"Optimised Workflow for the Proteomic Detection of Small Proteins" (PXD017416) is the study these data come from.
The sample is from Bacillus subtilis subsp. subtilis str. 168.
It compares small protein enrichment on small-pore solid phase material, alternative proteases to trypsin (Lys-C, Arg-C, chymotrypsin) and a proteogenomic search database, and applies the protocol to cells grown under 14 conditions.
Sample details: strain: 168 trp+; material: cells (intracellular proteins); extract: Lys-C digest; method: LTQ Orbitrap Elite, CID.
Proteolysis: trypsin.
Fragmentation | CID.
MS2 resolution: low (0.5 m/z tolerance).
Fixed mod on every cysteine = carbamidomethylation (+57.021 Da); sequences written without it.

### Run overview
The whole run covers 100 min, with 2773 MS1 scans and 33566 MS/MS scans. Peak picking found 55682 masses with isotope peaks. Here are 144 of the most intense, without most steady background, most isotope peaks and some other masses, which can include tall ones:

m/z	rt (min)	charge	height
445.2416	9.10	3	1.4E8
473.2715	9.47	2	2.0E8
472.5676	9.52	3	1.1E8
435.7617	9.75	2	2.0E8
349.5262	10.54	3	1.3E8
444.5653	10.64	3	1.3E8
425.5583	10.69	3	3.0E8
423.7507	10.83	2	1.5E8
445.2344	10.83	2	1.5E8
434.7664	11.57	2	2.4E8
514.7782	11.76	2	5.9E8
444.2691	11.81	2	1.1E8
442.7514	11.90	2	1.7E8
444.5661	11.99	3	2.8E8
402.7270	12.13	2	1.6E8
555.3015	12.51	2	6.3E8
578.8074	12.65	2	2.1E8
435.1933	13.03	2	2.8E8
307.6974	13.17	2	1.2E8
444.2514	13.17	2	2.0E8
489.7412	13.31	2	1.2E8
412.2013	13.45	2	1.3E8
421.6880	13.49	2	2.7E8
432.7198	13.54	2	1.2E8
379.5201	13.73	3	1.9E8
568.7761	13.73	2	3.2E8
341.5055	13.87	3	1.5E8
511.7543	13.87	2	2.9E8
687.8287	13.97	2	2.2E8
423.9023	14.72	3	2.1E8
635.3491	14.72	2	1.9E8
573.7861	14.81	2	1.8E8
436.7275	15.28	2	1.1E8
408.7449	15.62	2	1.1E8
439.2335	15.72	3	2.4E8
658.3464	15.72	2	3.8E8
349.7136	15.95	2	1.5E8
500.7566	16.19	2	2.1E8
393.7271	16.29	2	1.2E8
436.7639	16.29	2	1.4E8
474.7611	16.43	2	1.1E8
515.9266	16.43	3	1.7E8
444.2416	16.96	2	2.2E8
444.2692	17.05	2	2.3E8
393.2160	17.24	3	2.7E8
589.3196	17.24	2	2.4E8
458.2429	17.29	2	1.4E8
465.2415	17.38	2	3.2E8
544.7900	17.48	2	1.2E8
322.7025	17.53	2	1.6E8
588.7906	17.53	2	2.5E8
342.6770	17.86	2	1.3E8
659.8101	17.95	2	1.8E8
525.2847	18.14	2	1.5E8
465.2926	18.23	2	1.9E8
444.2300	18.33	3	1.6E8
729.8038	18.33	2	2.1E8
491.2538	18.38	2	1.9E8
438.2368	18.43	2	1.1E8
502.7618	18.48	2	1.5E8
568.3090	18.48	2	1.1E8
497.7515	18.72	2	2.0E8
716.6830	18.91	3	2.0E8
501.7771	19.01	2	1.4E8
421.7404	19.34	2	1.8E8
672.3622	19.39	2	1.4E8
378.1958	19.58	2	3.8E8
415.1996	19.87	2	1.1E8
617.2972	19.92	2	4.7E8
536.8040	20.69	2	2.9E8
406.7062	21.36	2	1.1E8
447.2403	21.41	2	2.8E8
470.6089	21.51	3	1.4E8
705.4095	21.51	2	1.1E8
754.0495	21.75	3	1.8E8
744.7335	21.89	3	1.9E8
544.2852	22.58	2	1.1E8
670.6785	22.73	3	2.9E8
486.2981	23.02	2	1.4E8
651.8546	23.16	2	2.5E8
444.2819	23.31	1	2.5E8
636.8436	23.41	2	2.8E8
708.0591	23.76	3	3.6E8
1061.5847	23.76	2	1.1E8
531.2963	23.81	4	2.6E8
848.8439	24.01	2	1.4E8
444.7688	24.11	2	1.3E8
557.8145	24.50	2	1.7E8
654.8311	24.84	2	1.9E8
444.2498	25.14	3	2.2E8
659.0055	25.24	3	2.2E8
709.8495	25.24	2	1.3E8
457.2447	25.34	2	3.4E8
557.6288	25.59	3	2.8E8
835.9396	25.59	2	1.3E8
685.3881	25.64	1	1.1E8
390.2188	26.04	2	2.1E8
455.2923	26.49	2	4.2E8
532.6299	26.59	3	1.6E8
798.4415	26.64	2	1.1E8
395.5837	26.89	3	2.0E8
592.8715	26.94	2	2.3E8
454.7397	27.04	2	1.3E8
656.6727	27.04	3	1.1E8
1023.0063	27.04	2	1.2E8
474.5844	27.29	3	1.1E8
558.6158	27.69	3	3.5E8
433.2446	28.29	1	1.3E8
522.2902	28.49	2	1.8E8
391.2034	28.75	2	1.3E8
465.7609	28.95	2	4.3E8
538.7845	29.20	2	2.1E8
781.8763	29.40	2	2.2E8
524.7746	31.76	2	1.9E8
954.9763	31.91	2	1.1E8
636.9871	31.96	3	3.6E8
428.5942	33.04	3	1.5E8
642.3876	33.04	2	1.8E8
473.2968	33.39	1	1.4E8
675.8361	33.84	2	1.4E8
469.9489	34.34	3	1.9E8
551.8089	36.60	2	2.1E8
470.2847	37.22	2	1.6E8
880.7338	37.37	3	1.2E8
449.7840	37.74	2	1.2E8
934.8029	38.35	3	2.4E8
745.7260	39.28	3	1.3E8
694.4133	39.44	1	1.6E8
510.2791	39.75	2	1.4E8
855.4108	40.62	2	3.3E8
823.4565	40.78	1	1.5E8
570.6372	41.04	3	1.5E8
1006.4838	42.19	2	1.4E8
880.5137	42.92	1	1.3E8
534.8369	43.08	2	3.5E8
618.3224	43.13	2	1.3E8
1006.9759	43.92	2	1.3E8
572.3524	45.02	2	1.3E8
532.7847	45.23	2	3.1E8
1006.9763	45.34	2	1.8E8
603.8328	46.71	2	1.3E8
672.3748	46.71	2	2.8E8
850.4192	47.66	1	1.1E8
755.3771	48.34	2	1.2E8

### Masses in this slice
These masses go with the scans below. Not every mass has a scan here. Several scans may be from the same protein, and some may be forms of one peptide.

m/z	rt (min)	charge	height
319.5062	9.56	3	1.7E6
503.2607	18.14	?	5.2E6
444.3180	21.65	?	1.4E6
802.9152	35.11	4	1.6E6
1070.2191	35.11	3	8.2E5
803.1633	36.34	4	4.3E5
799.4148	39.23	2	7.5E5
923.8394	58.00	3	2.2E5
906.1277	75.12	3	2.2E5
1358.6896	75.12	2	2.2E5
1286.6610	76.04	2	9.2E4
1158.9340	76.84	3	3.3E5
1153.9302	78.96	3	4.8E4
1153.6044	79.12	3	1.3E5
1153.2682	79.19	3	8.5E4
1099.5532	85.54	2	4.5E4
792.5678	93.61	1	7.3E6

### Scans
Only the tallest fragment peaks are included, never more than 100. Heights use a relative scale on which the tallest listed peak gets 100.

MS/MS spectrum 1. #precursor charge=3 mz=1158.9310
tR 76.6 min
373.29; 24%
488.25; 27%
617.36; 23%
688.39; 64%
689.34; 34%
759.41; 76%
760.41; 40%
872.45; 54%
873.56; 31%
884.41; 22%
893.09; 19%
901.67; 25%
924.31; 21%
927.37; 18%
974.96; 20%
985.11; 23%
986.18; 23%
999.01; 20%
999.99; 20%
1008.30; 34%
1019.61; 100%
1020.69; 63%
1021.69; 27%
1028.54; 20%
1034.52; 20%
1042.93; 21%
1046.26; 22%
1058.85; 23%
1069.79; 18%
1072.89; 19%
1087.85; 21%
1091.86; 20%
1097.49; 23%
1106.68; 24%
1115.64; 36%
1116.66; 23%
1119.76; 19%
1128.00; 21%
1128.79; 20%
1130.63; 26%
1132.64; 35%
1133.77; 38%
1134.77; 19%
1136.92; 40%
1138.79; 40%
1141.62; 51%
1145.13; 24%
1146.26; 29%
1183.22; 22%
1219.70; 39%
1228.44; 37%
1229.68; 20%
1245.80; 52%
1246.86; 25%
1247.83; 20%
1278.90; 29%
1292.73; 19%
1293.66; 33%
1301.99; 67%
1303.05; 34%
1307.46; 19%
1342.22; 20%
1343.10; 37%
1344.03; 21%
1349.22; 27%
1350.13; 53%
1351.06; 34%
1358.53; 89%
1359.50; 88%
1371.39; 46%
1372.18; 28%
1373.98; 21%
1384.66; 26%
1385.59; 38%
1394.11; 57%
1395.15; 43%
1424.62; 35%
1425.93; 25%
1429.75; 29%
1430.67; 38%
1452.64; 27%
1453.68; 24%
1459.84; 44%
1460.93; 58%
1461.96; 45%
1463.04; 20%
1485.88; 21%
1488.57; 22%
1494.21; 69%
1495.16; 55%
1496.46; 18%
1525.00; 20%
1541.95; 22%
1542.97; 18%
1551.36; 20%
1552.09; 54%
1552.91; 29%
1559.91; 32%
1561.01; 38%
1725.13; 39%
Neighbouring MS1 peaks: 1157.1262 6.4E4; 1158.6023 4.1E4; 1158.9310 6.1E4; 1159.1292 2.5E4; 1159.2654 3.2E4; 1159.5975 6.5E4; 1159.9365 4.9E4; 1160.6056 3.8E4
Fragment ions: 373.29 is y3 +PEK | 488.25 is y4 +D | 617.36 is y5 +E | 688.39 is y6 +A | 759.41 is y7 +A | 872.45 is y8 +L | 1019.61 is y9 +F | 1132.64 is y10 +L | 1245.80 is y11 +L | 1460.93 is y13 +SQ | 1559.91 is y14 +V | 1430.67 is b13 | 1008.30 is b19 2+ | 1115.64 is b21 2+ +SQ | 1429.75 is b27 2+ | 1494.21 is b28 2+ +E | 1552.09 is b29 2+ +D | 1541.95 is y14-H2O | 893.09 is b17-H2O 2+ | 1106.68 is b21-H2O 2+ | 689.34 is y6 13C | 760.41 is y7 13C | 873.56 is y8 13C | 1020.69 is y9 13C | 1246.86 is y11 13C | 1461.96 is y13 13C | 1542.97 is y14-H2O 13C | 1561.01 is y14 13C
Peptide: DRIIM[+15.9949]LGSAIDDNVAN[+0.9840]SIVSQLLFLAAEDPEK 40% / DRIIM[+15.9949]LGSAIDDN[+0.9840]VANSIVSQLLFLAAEDPEK 20% / DRIIM[+15.9949]LGSAIDDNVANSIVSQLLFLAAEDPEK with an M+1 precursor 10% / DR[+0.9840]IIM[+15.9949]LGSAIDDNVANSIVSQLLFLAAEDPEK 10%
From: ATP-dependent Clp protease proteolytic subunit (clpP, P80244), if the peptide is right

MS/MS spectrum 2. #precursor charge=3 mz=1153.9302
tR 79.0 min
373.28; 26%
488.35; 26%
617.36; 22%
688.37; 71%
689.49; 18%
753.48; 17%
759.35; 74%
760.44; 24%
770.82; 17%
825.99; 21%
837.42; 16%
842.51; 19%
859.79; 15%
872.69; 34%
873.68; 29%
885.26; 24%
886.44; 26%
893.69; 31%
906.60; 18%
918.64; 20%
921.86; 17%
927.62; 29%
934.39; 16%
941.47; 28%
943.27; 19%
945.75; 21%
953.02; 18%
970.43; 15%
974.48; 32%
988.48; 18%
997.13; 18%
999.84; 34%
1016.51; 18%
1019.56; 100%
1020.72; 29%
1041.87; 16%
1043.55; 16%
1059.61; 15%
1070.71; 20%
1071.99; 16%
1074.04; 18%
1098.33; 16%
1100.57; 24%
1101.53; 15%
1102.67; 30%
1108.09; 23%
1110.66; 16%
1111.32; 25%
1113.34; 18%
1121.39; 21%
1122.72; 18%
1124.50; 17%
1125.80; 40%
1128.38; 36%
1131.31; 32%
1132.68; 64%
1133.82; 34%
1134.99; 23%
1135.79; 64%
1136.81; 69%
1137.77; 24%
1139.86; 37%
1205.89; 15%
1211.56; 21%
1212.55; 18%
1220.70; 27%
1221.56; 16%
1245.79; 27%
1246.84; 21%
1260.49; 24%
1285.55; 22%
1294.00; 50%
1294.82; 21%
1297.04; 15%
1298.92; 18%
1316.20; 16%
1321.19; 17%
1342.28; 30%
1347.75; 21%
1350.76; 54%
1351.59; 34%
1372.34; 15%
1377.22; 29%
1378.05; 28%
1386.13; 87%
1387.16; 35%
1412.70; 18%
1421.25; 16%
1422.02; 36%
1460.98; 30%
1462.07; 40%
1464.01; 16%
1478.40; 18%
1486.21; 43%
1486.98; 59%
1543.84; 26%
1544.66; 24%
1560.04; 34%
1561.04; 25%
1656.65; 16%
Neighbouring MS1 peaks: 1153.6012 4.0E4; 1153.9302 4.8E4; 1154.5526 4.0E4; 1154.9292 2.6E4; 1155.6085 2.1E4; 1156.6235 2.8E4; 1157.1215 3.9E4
Fragment ions: 373.28 is y3 +PEK | 488.35 is y4 +D | 617.36 is y5 +E | 688.37 is y6 +A | 759.35 is y7 +A | 872.69 is y8 +L | 1019.56 is y9 +F | 1132.68 is y10 +L | 1245.79 is y11 +L | 1460.98 is y13 +SQ | 1560.04 is y14 +V | 1070.71 is b10 | 999.84 is b19 2+ | 1043.55 is b20 2+ +S | 1220.70 is b23 2+ +QLL | 1294.00 is b24 2+ +F | 1350.76 is b25 2+ +L | 1386.13 is b26 2+ +A | 1422.02 is b27 2+ +A | 1486.21 is b28 2+ +E | 1543.84 is b29 2+ +D | 689.49 is y6 13C | 760.44 is y7 13C | 1020.72 is y9 13C | 1133.82 is y10 13C | 1246.84 is y11 13C | 1561.04 is y14 13C
Peptide: DRIIMLGSAIDDNVAN[+0.9840]SIVSQLLFLAAEDPEK with an M+1 precursor 70% / DRIIMLGSAIDDNVANSIVSQ[+0.9840]LLFLAAEDPEK with an M+1 precursor 15%
From: ATP-dependent Clp protease proteolytic subunit (clpP, P80244)

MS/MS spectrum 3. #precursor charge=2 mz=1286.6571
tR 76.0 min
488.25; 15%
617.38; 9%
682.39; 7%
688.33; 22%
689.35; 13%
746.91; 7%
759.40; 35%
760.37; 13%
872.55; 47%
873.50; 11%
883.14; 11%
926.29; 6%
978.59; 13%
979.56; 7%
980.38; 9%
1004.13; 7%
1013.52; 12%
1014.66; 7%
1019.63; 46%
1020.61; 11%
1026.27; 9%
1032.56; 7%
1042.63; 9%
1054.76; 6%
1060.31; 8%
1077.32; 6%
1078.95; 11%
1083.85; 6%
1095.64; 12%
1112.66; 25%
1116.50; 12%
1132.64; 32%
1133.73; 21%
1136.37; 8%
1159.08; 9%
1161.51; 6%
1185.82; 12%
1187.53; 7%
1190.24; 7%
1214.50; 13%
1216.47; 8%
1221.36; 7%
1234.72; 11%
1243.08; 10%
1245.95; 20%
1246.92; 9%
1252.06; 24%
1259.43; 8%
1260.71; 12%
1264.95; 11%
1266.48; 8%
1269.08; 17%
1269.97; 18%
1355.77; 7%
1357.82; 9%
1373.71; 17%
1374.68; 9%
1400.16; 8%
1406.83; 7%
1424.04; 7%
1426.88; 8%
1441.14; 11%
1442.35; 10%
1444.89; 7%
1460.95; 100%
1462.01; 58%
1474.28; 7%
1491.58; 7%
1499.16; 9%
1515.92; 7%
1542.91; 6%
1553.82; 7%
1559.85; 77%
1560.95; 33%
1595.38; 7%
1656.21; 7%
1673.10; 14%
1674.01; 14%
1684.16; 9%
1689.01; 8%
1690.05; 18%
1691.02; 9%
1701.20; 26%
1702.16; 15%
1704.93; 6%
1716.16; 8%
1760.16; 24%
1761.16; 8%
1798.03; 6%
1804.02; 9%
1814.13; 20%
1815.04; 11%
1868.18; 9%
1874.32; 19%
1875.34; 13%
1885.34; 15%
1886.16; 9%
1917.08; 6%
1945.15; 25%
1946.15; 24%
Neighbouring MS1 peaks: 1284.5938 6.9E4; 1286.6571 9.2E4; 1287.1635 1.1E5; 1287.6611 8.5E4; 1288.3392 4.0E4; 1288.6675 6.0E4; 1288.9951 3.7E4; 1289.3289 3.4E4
Fragment ions: 488.25 is y4 | 617.38 is y5 +E | 688.33 is y6 +A | 759.40 is y7 +A | 872.55 is y8 +L | 1019.63 is y9 +F | 1132.64 is y10 +L | 1245.95 is y11 +L | 1373.71 is y12 +Q | 1460.95 is y13 +S | 1559.85 is y14 +V | 1673.10 is y15 +I | 1760.16 is y16 +S | 1874.32 is y17 +N | 1945.15 is y18 +A | 1013.52 is b10 | 1112.66 is b11 +V | 1553.82 is b15 | 1814.13 is b17 +FL | 1355.77 is y12-H2O | 1542.91 is y14-NH3 | 682.39 is b7-NH3 | 1095.64 is b11-NH3 | 1868.18 is b18-NH3 | 689.35 is y6 13C | 760.37 is y7 13C | 873.50 is y8 13C | 1014.66 is b10 13C | 1020.61 is y9 13C | 1133.73 is y10 13C | 1246.92 is y11 13C | 1374.68 is y12 13C | 1462.01 is y13 13C | 1560.95 is y14 13C | 1674.01 is y15 13C | 1761.16 is y16 13C | 1815.04 is b17 13C | 1875.34 is y17 13C | 1946.15 is y18 13C
Peptide: AIDDNVANSIVSQLLFLAAEDPEK 99%
From: ATP-dependent Clp protease proteolytic subunit (clpP, P80244)

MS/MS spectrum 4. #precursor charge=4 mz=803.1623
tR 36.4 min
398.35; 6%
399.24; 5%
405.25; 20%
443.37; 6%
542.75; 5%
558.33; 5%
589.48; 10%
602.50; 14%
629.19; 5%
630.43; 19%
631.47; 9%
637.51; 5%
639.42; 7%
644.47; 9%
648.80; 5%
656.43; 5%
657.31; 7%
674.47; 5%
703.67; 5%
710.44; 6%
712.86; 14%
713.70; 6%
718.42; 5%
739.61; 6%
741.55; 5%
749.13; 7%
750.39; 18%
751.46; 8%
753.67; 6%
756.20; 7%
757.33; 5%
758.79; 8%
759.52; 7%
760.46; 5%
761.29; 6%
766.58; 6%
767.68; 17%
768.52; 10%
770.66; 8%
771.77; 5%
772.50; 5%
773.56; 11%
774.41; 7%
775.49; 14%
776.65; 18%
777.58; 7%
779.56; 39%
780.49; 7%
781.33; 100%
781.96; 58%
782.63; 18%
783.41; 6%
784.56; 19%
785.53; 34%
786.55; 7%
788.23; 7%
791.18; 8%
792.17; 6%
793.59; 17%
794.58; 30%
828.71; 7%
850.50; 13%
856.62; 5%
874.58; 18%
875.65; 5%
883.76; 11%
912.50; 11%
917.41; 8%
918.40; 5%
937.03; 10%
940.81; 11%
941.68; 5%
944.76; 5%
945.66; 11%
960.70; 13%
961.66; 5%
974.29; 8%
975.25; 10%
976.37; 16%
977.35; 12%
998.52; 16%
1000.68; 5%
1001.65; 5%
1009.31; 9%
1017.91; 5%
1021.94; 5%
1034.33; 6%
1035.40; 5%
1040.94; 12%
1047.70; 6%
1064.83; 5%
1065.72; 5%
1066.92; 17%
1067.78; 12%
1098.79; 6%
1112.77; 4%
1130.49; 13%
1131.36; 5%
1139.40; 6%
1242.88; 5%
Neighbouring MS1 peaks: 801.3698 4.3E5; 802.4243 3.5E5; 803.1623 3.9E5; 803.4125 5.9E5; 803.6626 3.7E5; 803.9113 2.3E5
Fragment ions: 644.47 is y6 | 773.56 is y7 +E | 874.58 is y8 +T | 945.66 is y9 +A | 1130.49 is y11 +GQ | 960.70 is y19 2+ | 589.48 is b10 2+ | 912.50 is b16 2+ | 976.37 is b18 2+ +GA | 1040.94 is b19 2+ +Q | 937.03 is b26 3+ | 785.53 is b7-NH3 | 940.81 is y27 3+ or b17 2+ | 774.41 is y7 13C | 786.55 is b7-NH3 13C | 875.65 is y8 13C | 1131.36 is y11 13C
Peptide: RYALPNSEVM[+15.9949]IHQ[+0.9840]PLGGAQGQATEIEIAAK 55% / RYALPN[+0.9840]SEVM[+15.9949]IHQPLGGAQGQATEIEIAAK 15% / RYALPNSEVM[+15.9949]IHQPLGGAQ[+0.9840]GQATEIEIAAK 10%
The site of the modification is ambiguous.
From: ATP-dependent Clp protease proteolytic subunit (clpP, P80244), if the peptide is right

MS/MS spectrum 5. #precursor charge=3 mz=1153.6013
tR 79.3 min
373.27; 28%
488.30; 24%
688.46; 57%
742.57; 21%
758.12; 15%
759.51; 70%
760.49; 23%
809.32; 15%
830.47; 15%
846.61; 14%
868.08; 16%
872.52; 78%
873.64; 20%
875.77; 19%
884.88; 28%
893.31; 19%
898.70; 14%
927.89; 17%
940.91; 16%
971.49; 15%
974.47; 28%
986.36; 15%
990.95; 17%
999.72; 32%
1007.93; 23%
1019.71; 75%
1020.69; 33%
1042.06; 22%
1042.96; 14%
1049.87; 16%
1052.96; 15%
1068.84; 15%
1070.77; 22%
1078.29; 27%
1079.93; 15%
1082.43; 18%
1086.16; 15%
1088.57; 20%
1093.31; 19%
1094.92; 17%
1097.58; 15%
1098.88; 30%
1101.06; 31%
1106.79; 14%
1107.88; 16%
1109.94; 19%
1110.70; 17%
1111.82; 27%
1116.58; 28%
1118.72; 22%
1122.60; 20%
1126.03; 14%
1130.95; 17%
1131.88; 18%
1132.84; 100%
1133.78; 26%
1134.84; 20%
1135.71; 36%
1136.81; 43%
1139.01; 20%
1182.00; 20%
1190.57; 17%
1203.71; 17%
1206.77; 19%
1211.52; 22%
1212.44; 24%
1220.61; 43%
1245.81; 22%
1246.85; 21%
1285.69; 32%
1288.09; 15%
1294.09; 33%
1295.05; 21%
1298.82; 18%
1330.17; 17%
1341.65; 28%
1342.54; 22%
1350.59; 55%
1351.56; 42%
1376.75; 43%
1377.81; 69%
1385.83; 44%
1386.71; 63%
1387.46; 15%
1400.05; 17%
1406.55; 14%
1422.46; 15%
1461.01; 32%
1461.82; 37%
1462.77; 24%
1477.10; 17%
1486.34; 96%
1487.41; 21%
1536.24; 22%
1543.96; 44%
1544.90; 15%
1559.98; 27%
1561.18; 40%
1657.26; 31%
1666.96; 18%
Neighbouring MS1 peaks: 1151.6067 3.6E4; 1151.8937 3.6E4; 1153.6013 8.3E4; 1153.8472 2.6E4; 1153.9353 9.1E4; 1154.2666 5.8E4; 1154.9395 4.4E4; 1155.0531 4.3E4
Fragment ions: 373.27 is y3 +PEK | 488.30 is y4 +D | 688.46 is y6 +AE | 759.51 is y7 +A | 872.52 is y8 +L | 1019.71 is y9 +F | 1132.84 is y10 +L | 1245.81 is y11 +L | 1461.82 is y13 +SQ[+0.9840] | 1561.18 is y14 +V | 742.57 is b6 | 1070.77 is b10 | 999.72 is b19 2+ | 1107.88 is b21 2+ +SQ[+0.9840] | 1220.61 is b23 2+ +LL | 1294.09 is b24 2+ +F | 1386.71 is b26 2+ +LA | 1486.34 is b28 2+ +AE | 1543.96 is b29 2+ +D | 1657.26 is b31 2+ +PE | 1098.88 is b21-H2O 2+ | 760.49 is y7 13C | 873.64 is y8 13C | 1020.69 is y9 13C | 1133.78 is y10 13C | 1246.85 is y11 13C | 1462.77 is y13 13C
Peptide: DRIIMLGSAIDDNVANSIVSQ[+0.9840]LLFLAAEDPEK 50% / DRIIMLGSAIDDNVANSIVSQLLFLAAEDPEK with an M+1 precursor 45%
The 1 Da shift has two readings: isotope or deamidation.
From: ATP-dependent Clp protease proteolytic subunit (clpP, P80244)

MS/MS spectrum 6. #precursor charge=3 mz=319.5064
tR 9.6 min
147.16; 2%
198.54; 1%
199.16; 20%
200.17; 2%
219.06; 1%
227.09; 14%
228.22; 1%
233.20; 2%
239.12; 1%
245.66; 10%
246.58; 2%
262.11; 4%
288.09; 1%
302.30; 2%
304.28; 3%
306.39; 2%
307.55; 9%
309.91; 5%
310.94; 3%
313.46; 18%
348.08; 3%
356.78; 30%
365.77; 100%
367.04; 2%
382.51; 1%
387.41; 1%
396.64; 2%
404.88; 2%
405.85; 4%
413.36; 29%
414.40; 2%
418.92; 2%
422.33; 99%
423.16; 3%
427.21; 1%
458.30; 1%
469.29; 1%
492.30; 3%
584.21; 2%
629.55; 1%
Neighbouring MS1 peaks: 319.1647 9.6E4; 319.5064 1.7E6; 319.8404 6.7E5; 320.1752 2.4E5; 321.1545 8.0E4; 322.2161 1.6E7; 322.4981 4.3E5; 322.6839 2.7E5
Fragment ions: 147.16 is y1 +K | 262.11 is y2 +D | 492.30 is y4 +TE | 365.77 is y6 2+ +TH | 422.33 is y7 2+ +L | 227.09 is b2 +IL | 348.08 is b6 2+ | 405.85 is b7 2+ +D | 356.78 is y6-H2O 2+ | 413.36 is y7-H2O 2+ | 199.16 is a2 | 313.46 is p-H2O 3+
Peptide: ILTHTEDK 99%
From: ATP-dependent Clp protease proteolytic subunit (clpP, P80244)

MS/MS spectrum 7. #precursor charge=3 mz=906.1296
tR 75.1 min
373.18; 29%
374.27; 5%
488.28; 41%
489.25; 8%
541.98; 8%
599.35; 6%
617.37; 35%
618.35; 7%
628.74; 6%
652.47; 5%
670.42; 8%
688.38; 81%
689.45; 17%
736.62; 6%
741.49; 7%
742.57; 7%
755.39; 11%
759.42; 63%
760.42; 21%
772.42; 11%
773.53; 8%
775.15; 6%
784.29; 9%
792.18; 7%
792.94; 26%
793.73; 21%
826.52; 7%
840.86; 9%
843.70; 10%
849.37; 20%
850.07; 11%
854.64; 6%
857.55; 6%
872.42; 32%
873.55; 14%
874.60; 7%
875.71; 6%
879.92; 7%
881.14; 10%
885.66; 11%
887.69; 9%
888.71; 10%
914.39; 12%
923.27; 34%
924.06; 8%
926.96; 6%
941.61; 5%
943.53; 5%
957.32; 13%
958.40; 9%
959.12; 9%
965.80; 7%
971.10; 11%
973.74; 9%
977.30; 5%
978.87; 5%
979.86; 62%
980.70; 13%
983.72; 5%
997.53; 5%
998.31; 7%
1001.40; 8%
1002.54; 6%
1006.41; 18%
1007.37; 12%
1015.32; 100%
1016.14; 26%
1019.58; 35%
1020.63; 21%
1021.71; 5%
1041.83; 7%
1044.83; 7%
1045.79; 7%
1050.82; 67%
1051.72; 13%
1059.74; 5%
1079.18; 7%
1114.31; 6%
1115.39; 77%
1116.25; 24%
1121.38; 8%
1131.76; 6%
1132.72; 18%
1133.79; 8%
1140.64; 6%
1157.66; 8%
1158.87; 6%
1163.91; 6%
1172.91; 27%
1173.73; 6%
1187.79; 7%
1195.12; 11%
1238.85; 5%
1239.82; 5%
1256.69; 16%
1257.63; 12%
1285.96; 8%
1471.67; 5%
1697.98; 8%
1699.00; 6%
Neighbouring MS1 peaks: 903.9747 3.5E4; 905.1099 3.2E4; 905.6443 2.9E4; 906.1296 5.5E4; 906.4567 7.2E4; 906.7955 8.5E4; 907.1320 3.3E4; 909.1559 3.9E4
Relative to scan 3, this peptide measures about 144.07 Da heavier. Shared peaks include scan 3's y4, y5, y6, y7, y8, y9 and y10. Shifted by that mass: scan 3's b10 to 1157.66 (b12 here), b11 to 1256.69 (b13 here), b15 to 1697.98 (b17 here).
Fragment ions: 373.18 is y3 +PEK | 488.28 is y4 +D | 617.37 is y5 +E | 688.38 is y6 +A | 759.42 is y7 +A | 872.42 is y8 +L | 1019.58 is y9 +F | 1132.72 is y10 +L | 772.42 is b8 | 1157.66 is b12 | 1256.69 is b13 +V | 1471.67 is b15 +SQ | 736.62 is b15 2+ | 792.94 is b16 2+ +L | 1697.98 is b17 +L | 849.37 is b17 2+ | 923.27 is b18 2+ +F | 979.86 is b19 2+ +L | 1015.32 is b20 2+ +A | 1050.82 is b21 2+ +A | 1115.39 is b22 2+ +E | 1172.91 is b23 2+ +D | 1285.96 is b25 2+ +PE | 599.35 is y5-H2O | 670.42 is y6-H2O | 741.49 is y7-H2O | 755.39 is b8-NH3 | 1140.64 is b12-NH3 | 374.27 is y3 13C | 489.25 is y4 13C | 618.35 is y5 13C | 689.45 is y6 13C | 760.42 is y7 13C | 873.55 is y8 13C | 1020.63 is y9 13C | 1133.79 is y10 13C | 1257.63 is b13 13C | 1699.00 is b17 13C
Peptide: GSAIDDNVANSIVSQLLFLAAEDPEK 99%
From: ATP-dependent Clp protease proteolytic subunit (clpP, P80244)

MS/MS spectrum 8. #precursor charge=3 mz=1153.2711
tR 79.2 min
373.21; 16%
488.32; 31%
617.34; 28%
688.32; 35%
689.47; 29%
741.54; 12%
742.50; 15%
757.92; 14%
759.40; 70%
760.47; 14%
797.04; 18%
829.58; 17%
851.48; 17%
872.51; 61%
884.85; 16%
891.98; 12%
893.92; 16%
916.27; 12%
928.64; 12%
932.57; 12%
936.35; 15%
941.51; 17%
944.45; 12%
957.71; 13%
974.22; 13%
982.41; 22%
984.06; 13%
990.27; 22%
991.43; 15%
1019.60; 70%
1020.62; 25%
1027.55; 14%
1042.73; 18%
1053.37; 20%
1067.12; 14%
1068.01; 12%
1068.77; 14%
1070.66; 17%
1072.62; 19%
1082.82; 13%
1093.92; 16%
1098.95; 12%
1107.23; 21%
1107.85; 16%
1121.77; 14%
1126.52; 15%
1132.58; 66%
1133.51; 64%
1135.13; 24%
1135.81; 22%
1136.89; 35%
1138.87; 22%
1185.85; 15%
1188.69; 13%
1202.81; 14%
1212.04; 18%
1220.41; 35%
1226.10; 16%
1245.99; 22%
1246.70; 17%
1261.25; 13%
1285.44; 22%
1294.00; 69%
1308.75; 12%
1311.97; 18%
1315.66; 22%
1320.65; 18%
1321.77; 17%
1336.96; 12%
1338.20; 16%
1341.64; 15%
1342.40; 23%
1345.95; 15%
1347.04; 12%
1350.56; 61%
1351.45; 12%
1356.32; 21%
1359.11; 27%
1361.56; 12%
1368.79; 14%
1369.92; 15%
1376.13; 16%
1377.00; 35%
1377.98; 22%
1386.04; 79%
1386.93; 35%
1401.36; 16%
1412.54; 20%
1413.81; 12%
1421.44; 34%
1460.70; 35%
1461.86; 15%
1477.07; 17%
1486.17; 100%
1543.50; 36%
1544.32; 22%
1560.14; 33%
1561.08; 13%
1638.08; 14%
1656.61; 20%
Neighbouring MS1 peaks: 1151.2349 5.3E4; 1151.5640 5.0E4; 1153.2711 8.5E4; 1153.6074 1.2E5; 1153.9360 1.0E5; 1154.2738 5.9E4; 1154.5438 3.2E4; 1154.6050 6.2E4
Relative to scan 7, the neutral mass is about 741.42 Da heavier. Recurring here: scan 7's y3, y4, y5, y6, y7, y8, y9 and y10. Moved by the same mass, divided by the ion's charge: scan 7's b15 2+ to 1107.23 (b21 2+ here), b17 2+ to 1220.41 (b23 2+ here), b18 2+ to 1294.00 (b24 2+ here), b19 2+ to 1350.56 (b25 2+ here), b20 2+ to 1386.04 (b26 2+ here).
Fragment ions: 373.21 is y3 +PEK | 488.32 is y4 +D | 617.34 is y5 +E | 688.32 is y6 +A | 759.40 is y7 +A | 872.51 is y8 +L | 1019.60 is y9 +F | 1132.58 is y10 +L | 1460.70 is y13 +SQL | 1136.89 is y21 2+ | 742.50 is b6 | 957.71 is b9 +GSA | 1070.66 is b10 +I | 1107.23 is b21 2+ | 1220.41 is b23 2+ +LL | 1294.00 is b24 2+ +F | 1350.56 is b25 2+ +L | 1386.04 is b26 2+ +A | 1421.44 is b27 2+ +A | 1486.17 is b28 2+ +E | 1543.50 is b29 2+ +D | 1656.61 is b31 2+ +PE | 1377.00 is b26-H2O 2+ | 760.47 is y7 13C | 1020.62 is y9 13C | 1461.86 is y13 13C
Peptide: DRIIMLGSAIDDNVANSIVSQLLFLAAEDPEK 99%
From: ATP-dependent Clp protease proteolytic subunit (clpP, P80244)

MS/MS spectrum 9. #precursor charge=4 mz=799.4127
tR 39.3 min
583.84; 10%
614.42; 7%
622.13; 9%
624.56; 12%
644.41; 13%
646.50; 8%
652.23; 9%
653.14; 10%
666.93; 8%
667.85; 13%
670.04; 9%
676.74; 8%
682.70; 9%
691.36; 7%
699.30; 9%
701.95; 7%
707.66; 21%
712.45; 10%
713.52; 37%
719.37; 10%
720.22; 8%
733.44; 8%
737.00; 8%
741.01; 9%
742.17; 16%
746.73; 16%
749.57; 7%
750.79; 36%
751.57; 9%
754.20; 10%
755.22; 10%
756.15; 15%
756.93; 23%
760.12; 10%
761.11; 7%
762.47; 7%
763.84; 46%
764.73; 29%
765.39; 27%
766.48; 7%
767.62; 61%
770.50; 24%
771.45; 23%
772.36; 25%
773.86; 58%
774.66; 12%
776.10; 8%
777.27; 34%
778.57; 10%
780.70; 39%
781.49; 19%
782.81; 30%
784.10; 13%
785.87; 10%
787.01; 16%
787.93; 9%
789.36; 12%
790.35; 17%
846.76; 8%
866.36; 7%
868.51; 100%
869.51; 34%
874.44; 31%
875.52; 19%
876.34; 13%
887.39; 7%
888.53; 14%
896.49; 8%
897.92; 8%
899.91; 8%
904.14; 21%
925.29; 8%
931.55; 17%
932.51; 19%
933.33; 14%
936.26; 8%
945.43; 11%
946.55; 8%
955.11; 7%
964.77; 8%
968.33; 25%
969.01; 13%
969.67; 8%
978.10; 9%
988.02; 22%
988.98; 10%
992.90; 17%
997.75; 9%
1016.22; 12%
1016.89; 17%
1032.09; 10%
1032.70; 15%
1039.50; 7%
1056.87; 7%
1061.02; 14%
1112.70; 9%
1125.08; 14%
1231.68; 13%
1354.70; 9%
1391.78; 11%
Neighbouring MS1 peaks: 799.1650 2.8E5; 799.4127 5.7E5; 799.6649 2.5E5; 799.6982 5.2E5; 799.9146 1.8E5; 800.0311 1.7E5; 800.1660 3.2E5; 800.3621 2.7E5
Fragment ions: 644.41 is y6 | 874.44 is y8 +TE | 945.43 is y9 +A | 932.51 is b8 | 1032.70 is b19 2+ | 1061.02 is b20 2+ +G | 1125.08 is b21 2+ +Q | 750.79 is b21 3+ | 1016.89 is y20 2+ or b29 3+ | 875.52 is y8 13C | 946.55 is y9 13C
Peptide: RYALPN[+0.9840]SEVMIHQPLGGAQGQATEIEIAAK with an M+1 precursor 50% / RYALPNSEVMIHQPLGGAQGQ[+0.9840]ATEIEIAAK with an M+1 precursor 35%
From: ATP-dependent Clp protease proteolytic subunit (clpP, P80244)

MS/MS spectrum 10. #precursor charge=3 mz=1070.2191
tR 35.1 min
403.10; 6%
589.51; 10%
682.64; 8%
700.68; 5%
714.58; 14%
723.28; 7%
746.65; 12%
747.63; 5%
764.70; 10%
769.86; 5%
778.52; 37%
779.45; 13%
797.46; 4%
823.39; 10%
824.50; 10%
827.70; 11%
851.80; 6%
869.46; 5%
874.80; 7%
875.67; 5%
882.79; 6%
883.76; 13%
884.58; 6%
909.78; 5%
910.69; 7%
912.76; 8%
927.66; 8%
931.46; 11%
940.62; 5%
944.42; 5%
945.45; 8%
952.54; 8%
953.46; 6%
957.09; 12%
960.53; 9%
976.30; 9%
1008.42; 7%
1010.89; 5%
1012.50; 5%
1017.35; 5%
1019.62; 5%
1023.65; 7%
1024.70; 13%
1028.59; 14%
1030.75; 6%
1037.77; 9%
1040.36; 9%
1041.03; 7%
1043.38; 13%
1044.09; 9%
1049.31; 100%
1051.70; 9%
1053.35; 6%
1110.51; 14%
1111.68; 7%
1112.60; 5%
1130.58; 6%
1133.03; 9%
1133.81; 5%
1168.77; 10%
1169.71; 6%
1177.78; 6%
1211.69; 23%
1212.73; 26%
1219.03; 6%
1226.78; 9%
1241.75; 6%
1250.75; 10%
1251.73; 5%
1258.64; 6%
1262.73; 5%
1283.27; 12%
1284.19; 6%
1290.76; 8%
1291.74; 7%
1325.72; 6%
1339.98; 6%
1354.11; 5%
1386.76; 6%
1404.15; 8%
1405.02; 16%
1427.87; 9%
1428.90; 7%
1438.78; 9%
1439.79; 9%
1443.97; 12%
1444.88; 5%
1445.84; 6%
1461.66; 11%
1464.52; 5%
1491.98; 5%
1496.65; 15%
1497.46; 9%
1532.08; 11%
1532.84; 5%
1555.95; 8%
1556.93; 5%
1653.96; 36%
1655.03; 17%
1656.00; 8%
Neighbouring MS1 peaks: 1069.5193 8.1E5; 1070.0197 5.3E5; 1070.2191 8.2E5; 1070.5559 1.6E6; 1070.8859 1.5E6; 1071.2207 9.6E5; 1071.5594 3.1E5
Fragment ions: 945.45 is y9 | 1258.64 is y12 +QGQ | 1386.76 is y14 +GA | 1443.97 is y15 +G | 1653.96 is y17 +PL | 827.70 is y17 2+ | 931.46 is b8 | 1030.75 is b9 +V | 1177.78 is b10 +M[+15.9949] | 1290.76 is b11 +I | 1427.87 is b12 +H | 714.58 is b12 2+ | 1555.95 is b13 +Q | 778.52 is b13 2+ | 883.76 is b15 2+ +PL | 976.30 is b18 2+ +GGA | 1040.36 is b19 2+ +Q | 1133.03 is b21 2+ +GQ | 1283.27 is b24 2+ +ATE | 1339.98 is b25 2+ +I | 1404.15 is b26 2+ +E | 1496.65 is b28 2+ +IA | 1532.08 is b29 2+ +A | 927.66 is y9-H2O | 1241.75 is y12-NH3 | 589.51 is b10 2+ or b15 3+ | 1291.74 is b11 13C | 1428.90 is b12 13C | 1444.88 is y15 13C | 1655.03 is y17 13C
Peptide: RYALPNSEVM[+15.9949]IHQPLGGAQGQATEIEIAAK 99%
From: ATP-dependent Clp protease proteolytic subunit (clpP, P80244)

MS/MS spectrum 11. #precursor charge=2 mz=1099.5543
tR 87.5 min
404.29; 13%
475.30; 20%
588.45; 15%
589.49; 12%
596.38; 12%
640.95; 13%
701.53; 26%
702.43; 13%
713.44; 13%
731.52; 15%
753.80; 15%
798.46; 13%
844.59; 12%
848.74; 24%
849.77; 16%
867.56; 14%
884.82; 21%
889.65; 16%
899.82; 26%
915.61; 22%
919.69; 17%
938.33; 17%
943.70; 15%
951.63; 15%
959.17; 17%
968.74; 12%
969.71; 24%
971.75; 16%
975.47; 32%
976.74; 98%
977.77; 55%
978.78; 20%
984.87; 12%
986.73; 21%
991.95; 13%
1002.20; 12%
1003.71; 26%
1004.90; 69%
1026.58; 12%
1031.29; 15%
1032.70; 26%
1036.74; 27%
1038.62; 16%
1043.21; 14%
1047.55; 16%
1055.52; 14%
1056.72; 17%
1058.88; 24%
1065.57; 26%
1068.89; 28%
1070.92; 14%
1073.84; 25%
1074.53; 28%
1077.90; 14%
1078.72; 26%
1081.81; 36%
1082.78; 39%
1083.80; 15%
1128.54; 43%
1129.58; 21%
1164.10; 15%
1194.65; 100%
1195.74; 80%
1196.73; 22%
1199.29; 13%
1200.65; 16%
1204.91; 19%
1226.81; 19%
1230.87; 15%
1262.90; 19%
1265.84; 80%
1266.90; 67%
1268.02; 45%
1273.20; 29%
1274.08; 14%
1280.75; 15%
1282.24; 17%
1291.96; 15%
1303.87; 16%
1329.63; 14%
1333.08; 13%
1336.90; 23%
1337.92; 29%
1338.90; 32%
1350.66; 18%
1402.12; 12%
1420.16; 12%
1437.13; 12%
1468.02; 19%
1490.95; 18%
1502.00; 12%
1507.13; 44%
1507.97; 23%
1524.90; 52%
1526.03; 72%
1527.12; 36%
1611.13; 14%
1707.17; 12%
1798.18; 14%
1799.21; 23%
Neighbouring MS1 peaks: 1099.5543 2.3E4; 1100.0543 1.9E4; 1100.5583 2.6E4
Fragment ions: 404.29 is y4 | 475.30 is y5 +A | 588.45 is y6 +L | 701.53 is y7 +L | 848.74 is y8 +F | 919.69 is y9 +A | 976.74 is y10 +G | 1194.65 is y12 +SM | 1265.84 is y13 +A | 1336.90 is y14 +A | 1468.02 is y15 +M | 1524.90 is y16 +G | 899.82 is y18 2+ +CI | 731.52 is b7 | 713.44 is b7-H2O | 844.59 is b8-H2O | 915.61 is b9-H2O | 986.73 is b10-H2O | 702.43 is y7 13C | 849.77 is y8 13C | 977.77 is y10 13C | 1195.74 is y12 13C | 1266.90 is y13 13C
Peptide: VSTICIGMAASMGAFLLAAGEK 99%
From: ATP-dependent Clp protease proteolytic subunit (clpP, P80244)

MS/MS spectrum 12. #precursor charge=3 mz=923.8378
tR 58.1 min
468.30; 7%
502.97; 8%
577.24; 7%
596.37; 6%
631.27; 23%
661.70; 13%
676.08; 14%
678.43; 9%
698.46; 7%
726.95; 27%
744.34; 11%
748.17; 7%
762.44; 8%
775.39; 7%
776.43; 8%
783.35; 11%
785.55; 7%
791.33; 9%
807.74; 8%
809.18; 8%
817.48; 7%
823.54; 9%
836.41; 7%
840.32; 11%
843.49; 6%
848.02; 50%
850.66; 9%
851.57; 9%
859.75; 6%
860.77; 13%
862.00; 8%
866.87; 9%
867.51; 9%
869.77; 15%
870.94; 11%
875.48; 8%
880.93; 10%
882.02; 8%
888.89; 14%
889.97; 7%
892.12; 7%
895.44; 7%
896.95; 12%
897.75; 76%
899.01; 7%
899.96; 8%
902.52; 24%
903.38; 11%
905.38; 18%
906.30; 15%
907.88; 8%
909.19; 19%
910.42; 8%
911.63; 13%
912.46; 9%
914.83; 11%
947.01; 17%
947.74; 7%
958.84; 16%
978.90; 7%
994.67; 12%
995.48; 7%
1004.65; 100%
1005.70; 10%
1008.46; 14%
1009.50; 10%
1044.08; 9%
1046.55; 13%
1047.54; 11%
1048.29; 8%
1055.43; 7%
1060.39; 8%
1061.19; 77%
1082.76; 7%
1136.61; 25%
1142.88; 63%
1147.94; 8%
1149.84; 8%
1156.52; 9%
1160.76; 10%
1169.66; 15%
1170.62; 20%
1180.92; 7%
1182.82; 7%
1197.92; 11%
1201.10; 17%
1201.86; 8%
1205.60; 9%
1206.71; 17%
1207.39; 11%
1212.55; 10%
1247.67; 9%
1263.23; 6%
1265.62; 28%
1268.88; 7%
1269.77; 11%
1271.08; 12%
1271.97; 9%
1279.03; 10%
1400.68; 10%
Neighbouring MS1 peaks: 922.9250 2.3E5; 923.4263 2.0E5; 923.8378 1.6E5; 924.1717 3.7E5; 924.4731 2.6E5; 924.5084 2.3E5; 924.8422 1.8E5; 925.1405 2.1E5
Fragment ions: 698.46 is y13 2+ | 726.95 is y14 2+ +G | 897.75 is y17 2+ +VEI | 947.01 is y18 2+ +V | 1004.65 is y19 2+ +D | 1061.19 is y20 2+ +I | 1142.88 is y21 2+ +Y | 1206.71 is y22 2+ +Q | 762.44 is b6 | 836.41 is b15 2+ | 468.30 is b4-H2O | 631.27 is b5-H2O | 744.34 is b6-H2O | 848.02 is y16 2+ or y23 3+ | 1197.92 is y11 or y22-H2O 2+
Peptide: EVEQYIDVVEIGTPVVINEGLRAVK 99%
From: 3-hexulose-6-phosphate synthase (hxlA, P42405)

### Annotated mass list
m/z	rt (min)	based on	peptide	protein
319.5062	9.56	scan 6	ILTHTEDK	clpP
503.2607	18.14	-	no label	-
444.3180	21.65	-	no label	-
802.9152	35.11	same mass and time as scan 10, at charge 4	RYALPNSEVM[+15.9949]IHQPLGGAQGQATEIEIAAK	clpP
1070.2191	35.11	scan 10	RYALPNSEVM[+15.9949]IHQPLGGAQGQATEIEIAAK	clpP
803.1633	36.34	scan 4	RYALPNSEVM[+15.9949]IHQ[+0.9840]PLGGAQGQATEIEIAAK (uncertain)	clpP, if the peptide is right
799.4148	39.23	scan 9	RYALPN[+0.9840]SEVMIHQPLGGAQGQATEIEIAAK with an M+1 precursor (uncertain)	clpP
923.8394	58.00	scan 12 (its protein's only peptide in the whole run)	EVEQYIDVVEIGTPVVINEGLRAVK	hxlA (rests on one peptide)
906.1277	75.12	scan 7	GSAIDDNVANSIVSQLLFLAAEDPEK	clpP
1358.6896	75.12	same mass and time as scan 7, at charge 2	GSAIDDNVANSIVSQLLFLAAEDPEK	clpP
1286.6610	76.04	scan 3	AIDDNVANSIVSQLLFLAAEDPEK	clpP
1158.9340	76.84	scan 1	DRIIM[+15.9949]LGSAIDDNVAN[+0.9840]SIVSQLLFLAAEDPEK (only a guess)	clpP, if the peptide is right
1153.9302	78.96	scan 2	DRIIMLGSAIDDNVAN[+0.9840]SIVSQLLFLAAEDPEK with an M+1 precursor (uncertain)	clpP
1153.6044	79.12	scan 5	DRIIMLGSAIDDNVANSIVSQ[+0.9840]LLFLAAEDPEK (uncertain)	clpP
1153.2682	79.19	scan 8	DRIIMLGSAIDDNVANSIVSQLLFLAAEDPEK	clpP
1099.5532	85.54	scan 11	VSTICIGMAASMGAFLLAAGEK	clpP
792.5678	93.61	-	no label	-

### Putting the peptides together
- Scans 2, 3, 5, 6, 7, 8, 9, 10 and 11: 6 peptides of ATP-dependent Clp protease proteolytic subunit (clpP, P80244). These scans cover residues 27-58, 88-109, 112-141 and 189-196 of its 197 residues. Scans 1 and 4 may belong here too.